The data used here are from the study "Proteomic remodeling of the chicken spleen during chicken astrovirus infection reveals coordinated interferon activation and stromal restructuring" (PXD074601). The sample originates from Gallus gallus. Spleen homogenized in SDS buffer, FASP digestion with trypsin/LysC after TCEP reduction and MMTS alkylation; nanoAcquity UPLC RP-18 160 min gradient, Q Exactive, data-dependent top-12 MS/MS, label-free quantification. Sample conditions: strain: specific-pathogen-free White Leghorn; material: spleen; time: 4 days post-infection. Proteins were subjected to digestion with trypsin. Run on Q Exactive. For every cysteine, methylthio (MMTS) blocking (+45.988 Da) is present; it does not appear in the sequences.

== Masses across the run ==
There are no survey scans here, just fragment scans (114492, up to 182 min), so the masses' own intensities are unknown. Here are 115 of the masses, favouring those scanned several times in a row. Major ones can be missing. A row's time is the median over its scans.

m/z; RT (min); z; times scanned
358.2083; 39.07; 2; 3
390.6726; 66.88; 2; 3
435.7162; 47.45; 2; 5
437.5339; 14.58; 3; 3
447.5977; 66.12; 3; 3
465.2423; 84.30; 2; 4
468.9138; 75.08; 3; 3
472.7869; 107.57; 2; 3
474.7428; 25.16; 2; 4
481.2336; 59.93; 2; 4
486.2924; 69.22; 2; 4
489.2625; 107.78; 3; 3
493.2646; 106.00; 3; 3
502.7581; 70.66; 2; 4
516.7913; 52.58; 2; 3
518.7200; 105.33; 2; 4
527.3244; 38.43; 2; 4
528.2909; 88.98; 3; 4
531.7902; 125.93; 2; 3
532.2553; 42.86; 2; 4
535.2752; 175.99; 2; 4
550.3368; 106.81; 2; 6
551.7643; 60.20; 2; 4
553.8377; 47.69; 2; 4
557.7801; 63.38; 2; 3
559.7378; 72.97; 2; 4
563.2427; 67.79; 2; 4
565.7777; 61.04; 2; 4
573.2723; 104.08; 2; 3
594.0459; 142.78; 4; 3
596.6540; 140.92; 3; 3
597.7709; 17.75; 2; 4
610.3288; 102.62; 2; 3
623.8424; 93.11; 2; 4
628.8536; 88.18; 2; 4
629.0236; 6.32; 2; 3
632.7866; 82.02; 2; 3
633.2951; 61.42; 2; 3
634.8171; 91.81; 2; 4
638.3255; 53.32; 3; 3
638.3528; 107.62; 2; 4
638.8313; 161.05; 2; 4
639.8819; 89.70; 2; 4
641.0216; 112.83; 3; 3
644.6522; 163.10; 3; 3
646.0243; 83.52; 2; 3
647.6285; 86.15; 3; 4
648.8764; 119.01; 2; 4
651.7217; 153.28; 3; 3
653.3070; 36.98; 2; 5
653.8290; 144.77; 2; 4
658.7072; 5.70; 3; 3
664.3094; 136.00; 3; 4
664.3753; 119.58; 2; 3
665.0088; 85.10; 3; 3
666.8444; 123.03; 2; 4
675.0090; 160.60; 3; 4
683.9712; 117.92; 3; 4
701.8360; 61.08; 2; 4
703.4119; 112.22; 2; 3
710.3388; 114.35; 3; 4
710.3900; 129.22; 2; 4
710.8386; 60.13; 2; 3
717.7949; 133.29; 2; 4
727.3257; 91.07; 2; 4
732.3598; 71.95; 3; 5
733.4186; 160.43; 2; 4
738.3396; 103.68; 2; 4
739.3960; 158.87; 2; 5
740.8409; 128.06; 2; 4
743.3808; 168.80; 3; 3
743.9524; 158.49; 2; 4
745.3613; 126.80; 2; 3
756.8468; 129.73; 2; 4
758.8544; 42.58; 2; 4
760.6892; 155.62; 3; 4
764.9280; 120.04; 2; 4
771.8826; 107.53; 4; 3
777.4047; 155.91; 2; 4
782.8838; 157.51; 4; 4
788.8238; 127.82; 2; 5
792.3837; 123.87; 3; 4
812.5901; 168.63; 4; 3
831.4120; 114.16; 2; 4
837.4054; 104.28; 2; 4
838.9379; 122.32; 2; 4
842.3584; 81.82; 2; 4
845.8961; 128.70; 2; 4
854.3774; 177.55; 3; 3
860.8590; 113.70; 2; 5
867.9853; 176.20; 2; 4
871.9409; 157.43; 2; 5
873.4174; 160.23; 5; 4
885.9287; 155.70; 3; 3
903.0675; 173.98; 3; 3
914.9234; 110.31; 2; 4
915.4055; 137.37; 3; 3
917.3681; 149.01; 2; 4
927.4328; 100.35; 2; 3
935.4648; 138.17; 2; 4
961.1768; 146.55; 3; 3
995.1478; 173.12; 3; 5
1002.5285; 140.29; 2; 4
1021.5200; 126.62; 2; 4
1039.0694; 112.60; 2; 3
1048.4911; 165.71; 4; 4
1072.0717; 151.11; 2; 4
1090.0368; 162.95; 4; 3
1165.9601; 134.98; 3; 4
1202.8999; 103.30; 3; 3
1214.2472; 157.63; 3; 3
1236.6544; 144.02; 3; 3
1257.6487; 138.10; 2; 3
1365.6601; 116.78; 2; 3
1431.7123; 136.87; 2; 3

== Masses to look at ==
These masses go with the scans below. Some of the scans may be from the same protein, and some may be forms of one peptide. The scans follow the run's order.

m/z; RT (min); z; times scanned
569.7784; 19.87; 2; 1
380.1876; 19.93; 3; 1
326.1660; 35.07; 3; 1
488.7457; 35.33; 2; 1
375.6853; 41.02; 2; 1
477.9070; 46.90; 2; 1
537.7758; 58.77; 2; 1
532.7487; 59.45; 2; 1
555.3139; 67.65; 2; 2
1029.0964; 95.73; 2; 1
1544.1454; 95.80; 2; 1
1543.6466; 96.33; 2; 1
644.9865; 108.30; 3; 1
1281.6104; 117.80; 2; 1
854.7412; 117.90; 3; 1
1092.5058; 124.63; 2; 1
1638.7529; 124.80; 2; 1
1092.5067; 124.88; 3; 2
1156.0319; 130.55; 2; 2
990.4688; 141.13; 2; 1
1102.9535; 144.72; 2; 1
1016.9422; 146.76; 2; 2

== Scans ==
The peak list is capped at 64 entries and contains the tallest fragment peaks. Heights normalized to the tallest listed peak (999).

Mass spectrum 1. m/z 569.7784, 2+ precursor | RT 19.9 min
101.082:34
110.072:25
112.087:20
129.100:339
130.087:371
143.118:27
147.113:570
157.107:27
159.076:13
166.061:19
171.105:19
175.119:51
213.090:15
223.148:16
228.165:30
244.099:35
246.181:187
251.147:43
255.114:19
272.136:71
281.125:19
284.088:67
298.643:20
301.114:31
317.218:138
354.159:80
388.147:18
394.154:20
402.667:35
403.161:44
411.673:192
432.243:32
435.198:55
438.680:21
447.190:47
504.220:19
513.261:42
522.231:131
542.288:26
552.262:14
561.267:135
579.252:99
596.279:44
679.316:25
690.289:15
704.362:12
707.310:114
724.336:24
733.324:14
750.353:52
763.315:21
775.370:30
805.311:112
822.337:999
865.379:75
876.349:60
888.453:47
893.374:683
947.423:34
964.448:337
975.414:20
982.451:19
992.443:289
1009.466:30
Best candidate: RDYSGQDAVK (confidence 0.99)
From: WD repeat-containing protein 1 (WDR1, O93277)
Matched peaks:
822.337 b7
893.374 b8
147.113 y1
130.087 y1-NH3
964.448 a9
992.443 b9
411.673 b7²⁺
246.181 y2
317.218 y3
561.267 precursor-NH3²⁺
522.231 b4
707.310 b6
805.311 b7-NH3
579.252 b5
354.159 b6²⁺
865.379 a8
272.136 b2
876.349 b8-NH3
435.198 b3
447.190 b8²⁺
403.161 b7-NH3²⁺
402.667 b7-H2O²⁺
432.243 y4
301.114 int(GQD)
542.288 y5-H2O
679.316 a6
438.680 b8-NH3²⁺
975.414 b9-NH3
112.087 Imm-R-NH3
504.220 b4-H2O
982.451 y9
281.125 b5-H2O²⁺
388.147 int(SGQD)
690.289 b6-NH3
704.362 y7

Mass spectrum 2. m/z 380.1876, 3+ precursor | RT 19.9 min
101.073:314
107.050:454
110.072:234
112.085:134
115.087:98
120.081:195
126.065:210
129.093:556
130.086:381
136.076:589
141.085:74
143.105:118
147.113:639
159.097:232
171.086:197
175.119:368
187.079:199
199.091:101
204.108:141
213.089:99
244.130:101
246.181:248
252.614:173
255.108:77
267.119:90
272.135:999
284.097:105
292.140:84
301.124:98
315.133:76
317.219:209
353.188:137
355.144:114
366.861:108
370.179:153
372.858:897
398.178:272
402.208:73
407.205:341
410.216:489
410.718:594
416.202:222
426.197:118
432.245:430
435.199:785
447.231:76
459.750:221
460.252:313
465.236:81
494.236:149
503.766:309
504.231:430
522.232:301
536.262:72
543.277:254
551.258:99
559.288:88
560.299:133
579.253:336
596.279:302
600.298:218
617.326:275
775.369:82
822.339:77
The same neutral mass as scan 1, in a different charge state and at about the same time. Recurring here: scan 1's b3, b4, b5, b7, y1, y2, y3 and y4.
Best candidate: RDYSGQDAVK (confidence 0.99)
From: WD repeat-containing protein 1 (WDR1, O93277)
Matched peaks:
272.135 b2
435.199 b3
147.113 y1
136.076 Imm-Y
432.245 y4
130.086 y1-NH3
407.205 a3
579.253 b5
522.232 b4
617.326 y6
543.277 y5-NH3
246.181 y2
600.298 y6-NH3
317.219 y3
252.614 b4-H2O²⁺
494.236 a4
560.299 y5
551.258 a5
255.108 b2-NH3
822.339 b7

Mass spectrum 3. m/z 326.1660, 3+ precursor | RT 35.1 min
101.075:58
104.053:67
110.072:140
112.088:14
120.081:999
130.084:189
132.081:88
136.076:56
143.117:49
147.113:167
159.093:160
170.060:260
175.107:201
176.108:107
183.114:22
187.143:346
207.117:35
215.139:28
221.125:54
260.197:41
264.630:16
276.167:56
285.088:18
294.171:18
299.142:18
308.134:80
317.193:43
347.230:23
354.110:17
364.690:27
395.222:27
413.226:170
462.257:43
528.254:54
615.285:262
Best candidate: FTLSDHTR (confidence 0.99)
From: WD repeat-containing protein 1 (WDR1, O93277)
Matched peaks:
120.081 Imm-F
187.143 int(TL-CO)
615.285 y5
413.226 y3
110.072 Imm-H
276.167 y2
528.254 y4
207.117 y3²⁺
215.139 int(TL)
364.690 y6²⁺
299.142 y5-H2O²⁺
264.630 y4²⁺
112.088 Imm-R-NH3

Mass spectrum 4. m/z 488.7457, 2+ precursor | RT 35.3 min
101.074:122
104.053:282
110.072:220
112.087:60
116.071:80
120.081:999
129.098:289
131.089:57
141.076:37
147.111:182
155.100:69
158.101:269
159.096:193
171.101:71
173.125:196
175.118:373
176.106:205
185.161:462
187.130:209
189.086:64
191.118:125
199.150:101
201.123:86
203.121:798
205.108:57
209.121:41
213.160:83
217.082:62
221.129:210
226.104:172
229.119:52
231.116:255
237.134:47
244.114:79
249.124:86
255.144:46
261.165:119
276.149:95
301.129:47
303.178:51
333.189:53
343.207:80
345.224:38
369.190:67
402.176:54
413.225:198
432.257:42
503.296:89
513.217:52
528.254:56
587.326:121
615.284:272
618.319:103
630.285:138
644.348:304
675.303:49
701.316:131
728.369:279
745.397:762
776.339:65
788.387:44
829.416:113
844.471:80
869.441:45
Same neutral mass as scan 3, at another charge and at about the same time. Recurring here: that scan's y3, y4 and y5.
Best candidate: FTLSDHTR (confidence 0.99)
From: WD repeat-containing protein 1 (WDR1, O93277)
Matched peaks:
120.081 Imm-F
175.118 y1
728.369 y6
615.284 y5
231.116 b2-H2O
110.072 Imm-H
221.129 a2
413.225 y3
829.416 y7
249.124 b2
112.087 Imm-R-NH3
528.254 y4

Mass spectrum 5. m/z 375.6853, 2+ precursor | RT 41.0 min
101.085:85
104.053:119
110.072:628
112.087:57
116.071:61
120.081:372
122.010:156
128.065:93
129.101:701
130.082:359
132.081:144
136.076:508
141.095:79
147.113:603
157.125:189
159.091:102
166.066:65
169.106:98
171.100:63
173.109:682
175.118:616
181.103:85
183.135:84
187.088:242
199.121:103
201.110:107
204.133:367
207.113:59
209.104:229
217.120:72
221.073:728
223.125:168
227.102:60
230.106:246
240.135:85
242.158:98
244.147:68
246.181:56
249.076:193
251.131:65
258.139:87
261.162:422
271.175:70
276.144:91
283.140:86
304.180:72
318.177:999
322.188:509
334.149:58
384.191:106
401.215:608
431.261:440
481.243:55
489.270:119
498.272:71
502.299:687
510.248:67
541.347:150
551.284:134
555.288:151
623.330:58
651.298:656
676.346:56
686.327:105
Best candidate: VCALGGGK (confidence 0.99)
From: WD repeat-containing protein 1 (WDR1, O93277)
Matched peaks:
318.177 y4
129.101 y1-H2O
502.299 y6
651.298 y7
147.113 y1
431.261 y5
204.133 y2
249.076 b2
Probably mixed in: IAHIMGPPER, 3+, precursor 374.20. Ions: y1 175.118, b3 322.188, y3 401.215, y5 555.288, b6 623.330, y6 686.327

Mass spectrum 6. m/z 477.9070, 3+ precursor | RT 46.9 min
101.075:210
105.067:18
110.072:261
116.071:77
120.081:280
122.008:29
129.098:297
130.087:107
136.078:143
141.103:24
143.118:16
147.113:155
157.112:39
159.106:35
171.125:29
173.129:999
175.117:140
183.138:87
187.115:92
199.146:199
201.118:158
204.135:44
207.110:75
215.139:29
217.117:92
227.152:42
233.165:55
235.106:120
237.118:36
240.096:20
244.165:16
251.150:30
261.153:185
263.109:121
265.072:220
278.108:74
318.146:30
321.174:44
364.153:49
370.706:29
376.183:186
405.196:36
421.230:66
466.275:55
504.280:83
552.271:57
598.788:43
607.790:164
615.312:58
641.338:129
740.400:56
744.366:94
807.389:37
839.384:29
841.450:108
Best candidate: SIQCLTVHKN[+0.9840]GGK (confidence 0.98)
From: WD repeat-containing protein 1 (WDR1, O93277)
Matched peaks:
173.129 a2
110.072 Imm-H
376.183 y4
261.153 y3
607.790 y11-NH3²⁺
147.113 y1
641.338 y6
841.450 y8
130.087 y1-NH3
504.280 y5
421.230 y8²⁺
552.271 y10²⁺
740.400 y7
466.275 int(TVHK)
321.174 y6²⁺
204.135 y2
215.139 int(LT)
370.706 y7²⁺

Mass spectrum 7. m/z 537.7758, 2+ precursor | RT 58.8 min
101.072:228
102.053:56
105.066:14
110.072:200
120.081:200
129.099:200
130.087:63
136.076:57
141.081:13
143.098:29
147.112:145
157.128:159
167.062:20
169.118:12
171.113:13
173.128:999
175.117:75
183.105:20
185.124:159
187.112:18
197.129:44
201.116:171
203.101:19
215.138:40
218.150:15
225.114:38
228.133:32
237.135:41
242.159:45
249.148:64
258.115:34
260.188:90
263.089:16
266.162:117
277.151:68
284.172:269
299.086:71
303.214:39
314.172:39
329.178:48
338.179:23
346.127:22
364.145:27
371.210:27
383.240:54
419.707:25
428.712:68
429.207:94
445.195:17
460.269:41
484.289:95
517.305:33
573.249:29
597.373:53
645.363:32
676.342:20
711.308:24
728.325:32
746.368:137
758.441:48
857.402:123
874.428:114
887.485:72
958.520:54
Relative to scan 6, this peptide measures about 357.16 Da lighter. The peaks in common include that scan's y1. Shifted by that mass: that scan's y6 to 284.172 (y2 here), y7 to 383.240 (y3 here), y8 to 484.289 (y4 here).
Best candidate: SIQCLTVHK (confidence 0.99)
From: WD repeat-containing protein 1 (WDR1, O93277)
Matched peaks:
173.128 a2
284.172 y2
101.072 Imm-Q
110.072 Imm-H
147.112 y1
746.368 y6
857.402 y7-NH3
266.162 y2-H2O
874.428 y7
484.289 y4
429.207 y7-NH3²⁺
428.712 y7-H2O²⁺
130.087 y1-NH3
383.240 y3
597.373 y5
329.178 b3
197.129 int(LT-H2O)
237.135 int(VH)
215.138 int(LT)
573.249 b5-H2O
263.089 int(CL)

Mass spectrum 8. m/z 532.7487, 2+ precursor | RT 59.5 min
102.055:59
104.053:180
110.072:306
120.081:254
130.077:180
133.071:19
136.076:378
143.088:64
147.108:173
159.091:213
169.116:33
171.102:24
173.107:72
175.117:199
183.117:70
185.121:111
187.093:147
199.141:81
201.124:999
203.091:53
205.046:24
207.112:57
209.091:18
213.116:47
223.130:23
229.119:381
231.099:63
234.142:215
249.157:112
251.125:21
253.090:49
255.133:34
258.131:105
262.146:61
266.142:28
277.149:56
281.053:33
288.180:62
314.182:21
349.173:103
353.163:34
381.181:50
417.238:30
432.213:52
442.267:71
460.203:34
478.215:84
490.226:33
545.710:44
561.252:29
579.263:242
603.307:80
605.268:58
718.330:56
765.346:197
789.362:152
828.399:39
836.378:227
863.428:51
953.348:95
Best candidate: DLAWTEDSK (confidence 0.99)
From: WD repeat-containing protein 1 (WDR1, O93277)
Matched peaks:
201.124 a2
229.119 b2
579.263 y5
836.378 y7
234.142 y2
159.091 Imm-W
765.346 y6
349.173 y3
478.215 y4
231.099 y4-NH3²⁺
102.055 Imm-E
460.203 y4-H2O
561.252 y5-H2O

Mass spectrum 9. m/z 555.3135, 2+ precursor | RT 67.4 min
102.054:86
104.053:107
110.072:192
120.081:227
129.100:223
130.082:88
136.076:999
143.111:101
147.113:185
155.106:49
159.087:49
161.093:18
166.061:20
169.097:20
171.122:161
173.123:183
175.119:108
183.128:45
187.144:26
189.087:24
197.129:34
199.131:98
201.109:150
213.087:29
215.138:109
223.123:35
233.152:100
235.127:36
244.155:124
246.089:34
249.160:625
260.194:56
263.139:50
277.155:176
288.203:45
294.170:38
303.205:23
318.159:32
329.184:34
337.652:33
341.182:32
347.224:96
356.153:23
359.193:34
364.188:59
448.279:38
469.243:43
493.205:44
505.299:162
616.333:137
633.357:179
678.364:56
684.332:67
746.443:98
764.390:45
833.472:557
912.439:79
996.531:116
Best candidate: LYSIQGTSLK (confidence 0.99)
From: WD repeat-containing protein 1 (WDR1, O93277)
Matched peaks:
136.076 Imm-Y
249.160 a2
833.472 y8
147.113 y1
633.357 y6
277.155 b2
505.299 y5
616.333 y6-NH3
996.531 y9
746.443 y7
347.224 y3
364.188 b3
260.194 y2
448.279 y4
359.193 int(GTSL)
329.184 int(SIQ)
189.087 int(TS)
161.093 int(TS-CO)

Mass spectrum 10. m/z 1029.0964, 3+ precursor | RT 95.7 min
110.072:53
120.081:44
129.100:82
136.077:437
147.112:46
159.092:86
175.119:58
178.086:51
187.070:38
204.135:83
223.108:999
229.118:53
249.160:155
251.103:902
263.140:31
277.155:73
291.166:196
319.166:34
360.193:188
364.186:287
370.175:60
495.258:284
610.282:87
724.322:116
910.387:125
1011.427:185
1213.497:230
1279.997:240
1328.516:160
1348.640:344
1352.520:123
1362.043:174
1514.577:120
Best candidate: SYIYSGSNDGHINYWDSDTGENDGFSGK (confidence 0.99)
From: WD repeat-containing protein 1 (WDR1, O93277)
Matched peaks:
223.108 a2
251.103 b2
136.077 Imm-Y
364.186 b3
495.258 y5
1279.997 y24²⁺
1213.497 y12
291.166 y3
1011.427 y10
1328.516 y13
249.160 int(YI-CO)
910.387 y9
1352.520 y25-H2O²⁺
1514.577 y14
724.322 y7
610.282 y6
159.092 Imm-W
204.135 y2
129.100 y1-H2O
277.155 int(YI)
110.072 Imm-H
147.112 y1
120.081 Imm-F
187.070 int(GE)

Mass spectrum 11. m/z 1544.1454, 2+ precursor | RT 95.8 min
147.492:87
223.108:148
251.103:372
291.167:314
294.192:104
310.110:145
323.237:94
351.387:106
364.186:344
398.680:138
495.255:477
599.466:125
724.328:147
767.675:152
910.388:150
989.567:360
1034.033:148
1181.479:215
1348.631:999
Best candidate: SYIYSGSNDGHINYWDSDTGENDGFSGK with an M+2 precursor (confidence 0.90)
From: WD repeat-containing protein 1 (WDR1, O93277)
Matched peaks:
495.255 y5
251.103 b2
364.186 b3
291.167 y3
1181.479 b11
910.388 y9
223.108 a2
724.328 y7

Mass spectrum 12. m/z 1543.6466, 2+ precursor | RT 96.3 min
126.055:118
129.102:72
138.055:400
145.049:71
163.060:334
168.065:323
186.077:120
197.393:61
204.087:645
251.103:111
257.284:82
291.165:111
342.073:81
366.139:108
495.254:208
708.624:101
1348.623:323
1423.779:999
Best candidate: SYIYSGSNDGHINYWDSDTGENDGFSGK with an M+1 precursor (confidence 0.55)
From: WD repeat-containing protein 1 (WDR1, O93277), if the peptide is right
Matched peaks:
495.254 y5
291.165 y3
251.103 b2
129.102 y1-H2O

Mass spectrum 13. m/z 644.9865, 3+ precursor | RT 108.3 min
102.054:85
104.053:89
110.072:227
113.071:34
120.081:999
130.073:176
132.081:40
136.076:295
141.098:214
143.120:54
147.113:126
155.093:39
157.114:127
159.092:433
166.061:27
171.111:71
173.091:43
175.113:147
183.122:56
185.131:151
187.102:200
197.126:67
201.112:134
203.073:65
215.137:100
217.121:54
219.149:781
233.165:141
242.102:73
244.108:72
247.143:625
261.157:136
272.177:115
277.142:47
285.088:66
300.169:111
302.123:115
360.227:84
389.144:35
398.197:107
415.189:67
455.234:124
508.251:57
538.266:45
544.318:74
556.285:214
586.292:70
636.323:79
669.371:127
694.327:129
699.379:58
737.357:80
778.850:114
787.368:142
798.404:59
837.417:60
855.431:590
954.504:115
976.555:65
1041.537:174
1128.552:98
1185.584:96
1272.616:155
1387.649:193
Best candidate: VFLWDSGSSVGEITGHNK (confidence 0.99)
From: WD repeat-containing protein 1 (WDR1, O93277)
Matched peaks:
120.081 Imm-F
219.149 a2
247.143 b2
855.431 y8
159.092 Imm-W
110.072 Imm-H
556.285 y5
1387.649 y14
1041.537 y10
1272.616 y13
787.368 y15²⁺
261.157 y2
694.327 y14²⁺
669.371 y6
147.113 y1
455.234 y4
954.504 y9
272.177 int(LW-CO)
778.850 y15-NH3²⁺
300.169 int(LW)
1128.552 y11
1185.584 y12
102.054 Imm-E
360.227 b3
837.417 y8-H2O
798.404 y7
538.266 y5-H2O
389.144 int(WDS)

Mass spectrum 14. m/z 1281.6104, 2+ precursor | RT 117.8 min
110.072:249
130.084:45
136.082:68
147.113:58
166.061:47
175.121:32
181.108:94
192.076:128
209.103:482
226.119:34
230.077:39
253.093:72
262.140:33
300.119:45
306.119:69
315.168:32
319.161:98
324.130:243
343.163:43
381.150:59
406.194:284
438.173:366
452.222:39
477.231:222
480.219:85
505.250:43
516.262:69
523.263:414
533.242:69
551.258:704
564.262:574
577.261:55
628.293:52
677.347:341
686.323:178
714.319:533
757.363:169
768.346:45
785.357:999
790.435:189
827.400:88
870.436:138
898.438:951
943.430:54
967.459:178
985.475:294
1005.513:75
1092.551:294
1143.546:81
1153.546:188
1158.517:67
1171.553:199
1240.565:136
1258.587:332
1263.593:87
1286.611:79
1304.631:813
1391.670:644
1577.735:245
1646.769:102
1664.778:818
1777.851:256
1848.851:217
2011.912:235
Best candidate: AHDGGIYAISWSPDSSQLLSASGDK (confidence 0.99)
From: WD repeat-containing protein 1 (WDR1, O93277)
Matched peaks:
785.357 b8
898.438 b9
1664.778 y16
1304.631 y13
551.258 b6
1391.670 y14
564.262 y6
714.319 b7
209.103 b2
523.263 a6
438.173 b5
677.347 y7
1258.587 b12
985.475 b10
1092.551 y11
406.194 y4
1777.851 y17
110.072 Imm-H
1577.735 y15
324.130 b3
477.231 y5
1171.553 b11
790.435 y8
1153.546 b11-H2O
686.323 a7
967.459 b10-H2O
757.363 a8
1240.565 b12-H2O
1646.769 y16-H2O
319.161 y3
181.108 a2
1286.611 y13-H2O
1005.513 y10
253.093 int(HD)
306.119 b3-H2O
533.242 b6-H2O
381.150 b4
147.113 y1
628.293 int(PDSSQL)
300.119 int(SPD)
130.084 y1-NH3
343.163 int(DGGI)
230.077 int(DGG)
262.140 y2

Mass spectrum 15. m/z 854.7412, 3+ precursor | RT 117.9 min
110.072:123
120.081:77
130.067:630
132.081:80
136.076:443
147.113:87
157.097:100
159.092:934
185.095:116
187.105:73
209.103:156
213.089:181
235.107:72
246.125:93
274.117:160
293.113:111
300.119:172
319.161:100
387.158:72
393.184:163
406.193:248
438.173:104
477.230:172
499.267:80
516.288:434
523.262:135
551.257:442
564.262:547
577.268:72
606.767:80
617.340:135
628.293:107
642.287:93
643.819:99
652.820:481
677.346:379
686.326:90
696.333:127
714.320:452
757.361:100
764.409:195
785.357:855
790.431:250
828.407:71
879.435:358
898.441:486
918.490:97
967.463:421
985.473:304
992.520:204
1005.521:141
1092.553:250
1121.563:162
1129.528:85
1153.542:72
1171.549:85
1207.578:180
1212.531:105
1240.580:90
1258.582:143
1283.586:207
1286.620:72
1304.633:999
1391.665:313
Same neutral mass as scan 14, in a different charge state and at about the same time. Recurring here: scan 14's y5, y6, y7, y8, y10, y11, y13 and y14.
Best candidate: AHDGGIYAISWSPDSSQLLSASGDK (confidence 0.99)
From: WD repeat-containing protein 1 (WDR1, O93277)
Matched peaks:
1304.633 y13
159.092 Imm-W
785.357 b8
564.262 y6
898.441 b9
652.820 y13²⁺
714.320 b7
136.076 Imm-Y
551.257 b6
967.463 b10-H2O
677.346 y7
1391.665 y14
985.473 b10
790.431 y8
1092.553 y11
406.193 y4
213.089 int(PD)
1207.578 y12
477.230 y5
300.119 int(SPD)
393.184 b8²⁺
274.117 int(SW)
209.103 b2
1258.582 b12
1005.521 y10
523.262 a6
696.333 y14²⁺
110.072 Imm-H
628.293 int(PDSSQL)
438.173 b5
757.361 a8
319.161 y3
643.819 y13-H2O²⁺
918.490 y9
246.125 int(SW-CO)
1240.580 b12-H2O
686.326 a7
147.113 y1
1171.549 b11
1153.542 b11-H2O
235.107 int(YA)
1286.620 y13-H2O

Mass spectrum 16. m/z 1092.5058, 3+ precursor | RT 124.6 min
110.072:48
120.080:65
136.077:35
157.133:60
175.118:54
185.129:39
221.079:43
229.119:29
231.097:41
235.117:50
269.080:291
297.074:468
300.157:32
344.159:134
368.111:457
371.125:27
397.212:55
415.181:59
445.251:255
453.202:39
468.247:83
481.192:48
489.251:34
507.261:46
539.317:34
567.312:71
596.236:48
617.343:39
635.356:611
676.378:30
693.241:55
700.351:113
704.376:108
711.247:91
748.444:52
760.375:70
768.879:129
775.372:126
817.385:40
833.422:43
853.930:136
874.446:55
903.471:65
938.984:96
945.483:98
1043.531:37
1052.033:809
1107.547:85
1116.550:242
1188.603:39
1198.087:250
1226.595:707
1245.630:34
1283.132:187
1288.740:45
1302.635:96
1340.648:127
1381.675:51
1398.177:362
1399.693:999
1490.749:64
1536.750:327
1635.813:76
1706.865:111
Best candidate: CFAIDDLGYEPEAVAVHPGGGSVAVGGTDGNVR (confidence 0.99)
From: WD repeat-containing protein 1 (WDR1, O93277)
Matched peaks:
1399.693 y16
1052.033 y23²⁺
1226.595 y26²⁺
297.074 b2
368.111 b3
1398.177 y29²⁺
1536.750 y17
269.080 a2
445.251 y4
1198.087 y25²⁺
1116.550 y24²⁺
1283.132 y27²⁺
853.930 y19²⁺
768.879 y17²⁺
1340.648 y28²⁺
775.372 y8
700.351 y16²⁺
1706.865 y19
945.483 y10
1302.635 y15
938.984 y21²⁺
711.247 b6
1107.547 y24-H2O²⁺
468.247 int(PEAVA)
1635.813 y18
567.312 int(PEAVAV)
760.375 y17-NH3²⁺
903.471 y20²⁺
120.080 Imm-F
157.133 int(AI-CO)
415.181 int(AIDD)
693.241 b6-H2O
874.446 y9
175.118 y1
1381.675 y16-H2O
235.117 int(HP)
481.192 b4
110.072 Imm-H
453.202 a4
1188.603 y13
185.129 int(AI)
1043.531 y23-NH3²⁺
136.077 Imm-Y
1245.630 y14
300.157 int(AID)
229.119 int(ID)

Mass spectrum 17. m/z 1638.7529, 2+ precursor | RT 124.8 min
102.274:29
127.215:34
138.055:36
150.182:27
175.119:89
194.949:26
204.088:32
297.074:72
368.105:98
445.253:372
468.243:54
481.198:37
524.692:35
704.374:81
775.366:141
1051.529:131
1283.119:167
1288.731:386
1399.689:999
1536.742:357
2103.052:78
Best candidate: CFAIDDLGYEPEAVAVHPGGGSVAVGGTDGNVR with an M+1 precursor (confidence 0.90)
From: WD repeat-containing protein 1 (WDR1, O93277)
Matched peaks:
1399.689 y16
445.253 y4
1536.742 y17
1283.119 y27²⁺
775.366 y8
368.105 b3
175.119 y1
2103.052 y23
297.074 b2
468.243 int(PEAVA)
481.198 b4

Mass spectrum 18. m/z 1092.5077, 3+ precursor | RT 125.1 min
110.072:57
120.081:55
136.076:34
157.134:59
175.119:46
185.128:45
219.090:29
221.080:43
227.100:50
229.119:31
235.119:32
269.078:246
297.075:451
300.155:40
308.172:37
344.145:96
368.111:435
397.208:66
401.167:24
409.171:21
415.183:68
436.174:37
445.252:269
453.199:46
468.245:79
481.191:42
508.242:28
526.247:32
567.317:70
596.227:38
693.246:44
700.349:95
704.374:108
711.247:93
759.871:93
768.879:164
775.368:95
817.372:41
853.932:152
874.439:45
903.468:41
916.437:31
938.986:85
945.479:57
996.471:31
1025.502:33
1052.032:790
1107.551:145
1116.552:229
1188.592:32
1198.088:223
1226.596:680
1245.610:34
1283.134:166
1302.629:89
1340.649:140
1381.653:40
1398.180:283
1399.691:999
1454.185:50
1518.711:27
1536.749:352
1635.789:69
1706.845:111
Same precursor as scan 16. Shared peaks include scan 16's y21²⁺, y23²⁺, y24²⁺, y25²⁺, y26²⁺, y27²⁺, y28²⁺ and y29²⁺.
Best candidate: CFAIDDLGYEPEAVAVHPGGGSVAVGGTDGNVR (confidence 0.99)
From: WD repeat-containing protein 1 (WDR1, O93277)
Matched peaks:
1399.691 y16
1052.032 y23²⁺
1226.596 y26²⁺
297.075 b2
368.111 b3
1536.749 y17
1398.180 y29²⁺
445.252 y4
269.078 a2
1116.552 y24²⁺
1198.088 y25²⁺
1283.134 y27²⁺
768.879 y17²⁺
853.932 y19²⁺
1107.551 y24-H2O²⁺
1340.649 y28²⁺
1706.845 y19
344.145 int(IDD)
700.349 y16²⁺
775.368 y8
759.871 y17-H2O²⁺
711.247 b6
1302.629 y15
938.986 y21²⁺
468.245 int(PEAVA)
567.317 int(PEAVAV)
415.183 int(AIDD)
397.208 int(PEAV)
157.134 int(AI-CO)
945.479 y10
110.072 Imm-H
120.081 Imm-F
175.119 y1
453.199 a4
874.439 y9
185.128 int(AI)
693.246 b6-H2O
481.191 b4
903.468 y20²⁺
300.155 int(AID)
596.227 b5
308.172 int(AVH)
136.076 Imm-Y
1245.610 y14
235.119 int(HP)
1188.592 y13
229.119 int(ID)
401.167 int(DDLG)

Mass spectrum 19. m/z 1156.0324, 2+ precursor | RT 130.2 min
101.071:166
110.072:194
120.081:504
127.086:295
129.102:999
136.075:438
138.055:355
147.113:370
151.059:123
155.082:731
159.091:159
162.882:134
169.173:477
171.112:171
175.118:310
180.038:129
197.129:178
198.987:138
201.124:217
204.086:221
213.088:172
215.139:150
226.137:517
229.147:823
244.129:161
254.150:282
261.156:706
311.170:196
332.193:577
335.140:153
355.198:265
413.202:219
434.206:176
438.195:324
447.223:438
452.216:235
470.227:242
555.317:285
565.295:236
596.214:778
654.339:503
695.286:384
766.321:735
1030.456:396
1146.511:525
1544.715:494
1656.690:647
Best candidate: GPVTDLAYSHDGAFLAVCDANK with an M+1 precursor (confidence 0.99)
From: WD repeat-containing protein 1 (WDR1, O93277)
Matched peaks:
129.102 y1-H2O
596.214 y5
766.321 y7
155.082 b2
261.156 y2
1656.690 y15
332.193 y3
1146.511 precursor-H2O²⁺
120.081 Imm-F
654.339 b7
1544.715 b15
136.075 Imm-Y
447.223 y4
695.286 y6
147.113 y1
127.086 a2
254.150 b3
355.198 b4
470.227 b5
565.295 b6-H2O
452.216 b5-H2O
413.202 int(PVTD)
201.124 int(VT)
110.072 Imm-H
197.129 int(PV)
171.112 int(AV)
244.129 y2-NH3

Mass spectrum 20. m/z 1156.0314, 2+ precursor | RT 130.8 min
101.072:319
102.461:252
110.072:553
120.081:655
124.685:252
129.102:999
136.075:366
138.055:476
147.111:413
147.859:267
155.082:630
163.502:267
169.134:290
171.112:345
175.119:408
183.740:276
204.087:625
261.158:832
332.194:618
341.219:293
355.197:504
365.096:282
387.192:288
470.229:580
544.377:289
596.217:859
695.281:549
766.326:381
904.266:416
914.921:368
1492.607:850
Best candidate: GPVTDLAYSHDGAFLAVCDANK with an M+1 precursor (confidence 0.90)
From: WD repeat-containing protein 1 (WDR1, O93277)
Matched peaks:
129.102 y1-H2O
596.217 y5
261.158 y2
120.081 Imm-F
155.082 b2
332.194 y3
470.229 b5
110.072 Imm-H
695.281 y6
355.197 b4
147.111 y1
766.326 y7
136.075 Imm-Y
171.112 int(AV)

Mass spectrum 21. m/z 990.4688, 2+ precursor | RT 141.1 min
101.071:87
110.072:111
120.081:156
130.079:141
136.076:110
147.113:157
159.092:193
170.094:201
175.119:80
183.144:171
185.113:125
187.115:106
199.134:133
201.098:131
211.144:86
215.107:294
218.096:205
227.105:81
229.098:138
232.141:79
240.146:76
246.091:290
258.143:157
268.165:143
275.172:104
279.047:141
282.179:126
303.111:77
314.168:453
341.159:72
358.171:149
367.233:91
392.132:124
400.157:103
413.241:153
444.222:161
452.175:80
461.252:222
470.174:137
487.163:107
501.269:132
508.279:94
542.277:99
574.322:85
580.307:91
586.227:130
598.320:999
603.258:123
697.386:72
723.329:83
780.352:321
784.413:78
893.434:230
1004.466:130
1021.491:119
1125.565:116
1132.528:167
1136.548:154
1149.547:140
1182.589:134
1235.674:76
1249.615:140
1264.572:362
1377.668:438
Best candidate: NMGSNVLDQQLGCLWQK (confidence 0.90)
From: WD repeat-containing protein 1 (WDR1, O93277)
Matched peaks:
1377.668 y11
1264.572 y10
780.352 y6
246.091 b2
893.434 y7
461.252 y3
218.096 a2
159.092 Imm-W
1132.528 y9-NH3
444.222 y3-NH3
147.113 y1
258.143 y2-NH3
358.171 int(GSNV)
1149.547 y9
586.227 b6-NH3
1004.466 y8-NH3
603.258 b6
1021.491 y8
487.163 b5-NH3
275.172 y2
101.071 Imm-Q
723.329 y5
303.111 b3

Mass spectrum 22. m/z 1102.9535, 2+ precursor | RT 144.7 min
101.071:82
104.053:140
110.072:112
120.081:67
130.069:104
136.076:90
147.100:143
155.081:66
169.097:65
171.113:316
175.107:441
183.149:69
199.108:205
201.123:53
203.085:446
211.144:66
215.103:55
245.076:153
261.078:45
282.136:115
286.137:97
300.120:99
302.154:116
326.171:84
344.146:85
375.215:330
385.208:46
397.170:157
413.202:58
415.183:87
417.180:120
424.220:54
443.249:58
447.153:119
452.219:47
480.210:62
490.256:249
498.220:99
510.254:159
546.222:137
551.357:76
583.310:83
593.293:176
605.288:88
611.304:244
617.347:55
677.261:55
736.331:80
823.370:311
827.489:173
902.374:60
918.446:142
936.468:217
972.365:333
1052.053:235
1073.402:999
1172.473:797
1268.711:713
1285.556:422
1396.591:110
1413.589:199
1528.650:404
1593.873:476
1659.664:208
Best candidate: MAVDEMDQLVTCSMDDTVR (confidence 0.99)
From: WD repeat-containing protein 1 (WDR1, O93277)
Matched peaks:
1073.402 y9
1172.473 y10
203.085 b2
1285.556 y11
1528.650 y13
972.365 y8
171.113 int(AV)
823.370 y7
490.256 y4
1659.664 y14
245.076 int(DE)
104.053 Imm-M
546.222 b5
417.180 b4
302.154 b3
1396.591 y12-NH3
286.137 int(AVD)
605.288 y5
415.183 int(AVDE)
344.146 int(VDE)
101.071 Imm-Q
736.331 y6
677.261 b6
215.103 int(VD)
201.123 int(VT)

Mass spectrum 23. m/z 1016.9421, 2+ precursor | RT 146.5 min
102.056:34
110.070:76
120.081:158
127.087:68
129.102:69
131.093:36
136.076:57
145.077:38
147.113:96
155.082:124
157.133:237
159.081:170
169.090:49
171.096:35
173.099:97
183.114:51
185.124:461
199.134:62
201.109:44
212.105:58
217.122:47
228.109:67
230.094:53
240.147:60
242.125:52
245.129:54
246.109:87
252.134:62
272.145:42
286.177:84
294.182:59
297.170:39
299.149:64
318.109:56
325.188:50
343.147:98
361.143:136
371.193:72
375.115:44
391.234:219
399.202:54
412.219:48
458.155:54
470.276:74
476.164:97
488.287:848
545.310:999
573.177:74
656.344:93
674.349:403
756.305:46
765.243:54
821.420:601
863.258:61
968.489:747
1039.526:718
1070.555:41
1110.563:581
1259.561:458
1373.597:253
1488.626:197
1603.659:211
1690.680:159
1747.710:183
Best candidate: LATGSDDNCAAFFEGPPFK (confidence 0.99)
From: WD repeat-containing protein 1 (WDR1, O93277)
Matched peaks:
545.310 y5
488.287 y4
968.489 y8
1039.526 y9
821.420 y7
1110.563 y10
1259.561 y11
674.349 y6
1373.597 y12
157.133 a2
391.234 y3
1603.659 y14
1488.626 y13
1747.710 y16
1690.680 y15
120.081 Imm-F
155.082 int(GP)
147.113 y1
656.344 y6-H2O
246.109 int(TGS)
286.177 b3
470.276 y4-H2O
129.102 y1-H2O
127.087 int(GP-CO)
252.134 int(GPP)
294.182 y2
245.129 int(PF)
399.202 int(GPPF)
325.188 b4-H2O
412.219 b5-H2O
375.115 int(GSDD)
102.056 Imm-E

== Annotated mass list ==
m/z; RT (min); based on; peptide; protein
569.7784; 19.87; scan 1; RDYSGQDAVK; WDR1
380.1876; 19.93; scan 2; RDYSGQDAVK; WDR1
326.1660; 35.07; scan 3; FTLSDHTR; WDR1
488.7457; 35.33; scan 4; FTLSDHTR; WDR1
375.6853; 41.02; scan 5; VCALGGGK; WDR1
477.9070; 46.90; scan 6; SIQCLTVHKN[+0.9840]GGK; WDR1
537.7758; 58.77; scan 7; SIQCLTVHK; WDR1
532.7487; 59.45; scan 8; DLAWTEDSK; WDR1
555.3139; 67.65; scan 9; LYSIQGTSLK; WDR1
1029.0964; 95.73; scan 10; SYIYSGSNDGHINYWDSDTGENDGFSGK; WDR1
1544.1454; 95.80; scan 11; SYIYSGSNDGHINYWDSDTGENDGFSGK with an M+2 precursor; WDR1
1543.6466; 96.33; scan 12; SYIYSGSNDGHINYWDSDTGENDGFSGK with an M+1 precursor (uncertain); WDR1, if the peptide is right
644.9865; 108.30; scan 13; VFLWDSGSSVGEITGHNK; WDR1
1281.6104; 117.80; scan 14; AHDGGIYAISWSPDSSQLLSASGDK; WDR1
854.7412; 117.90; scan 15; AHDGGIYAISWSPDSSQLLSASGDK; WDR1
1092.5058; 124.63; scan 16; CFAIDDLGYEPEAVAVHPGGGSVAVGGTDGNVR; WDR1
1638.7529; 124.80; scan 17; CFAIDDLGYEPEAVAVHPGGGSVAVGGTDGNVR with an M+1 precursor; WDR1
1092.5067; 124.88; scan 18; CFAIDDLGYEPEAVAVHPGGGSVAVGGTDGNVR; WDR1
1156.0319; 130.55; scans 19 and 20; GPVTDLAYSHDGAFLAVCDANK with an M+1 precursor; WDR1
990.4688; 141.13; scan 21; NMGSNVLDQQLGCLWQK; WDR1
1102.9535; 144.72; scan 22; MAVDEMDQLVTCSMDDTVR; WDR1
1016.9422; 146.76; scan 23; LATGSDDNCAAFFEGPPFK; WDR1

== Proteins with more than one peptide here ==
- Scans 1, 2, 3, 4, 5, 6, 7, 8, 9, 10, 11, 13, 14, 15, 16, 17, 18, 19, 20, 21, 22 and 23: 15 peptides of WD repeat-containing protein 1 (WDR1, O93277). These scans cover residues 109-117, 132-149, 164-182, 185-192, 226-258, 275-291, 324-364, 373-391, 398-407, 440-482 and 492-513 of its 609 residues. Scan 12 may belong here too.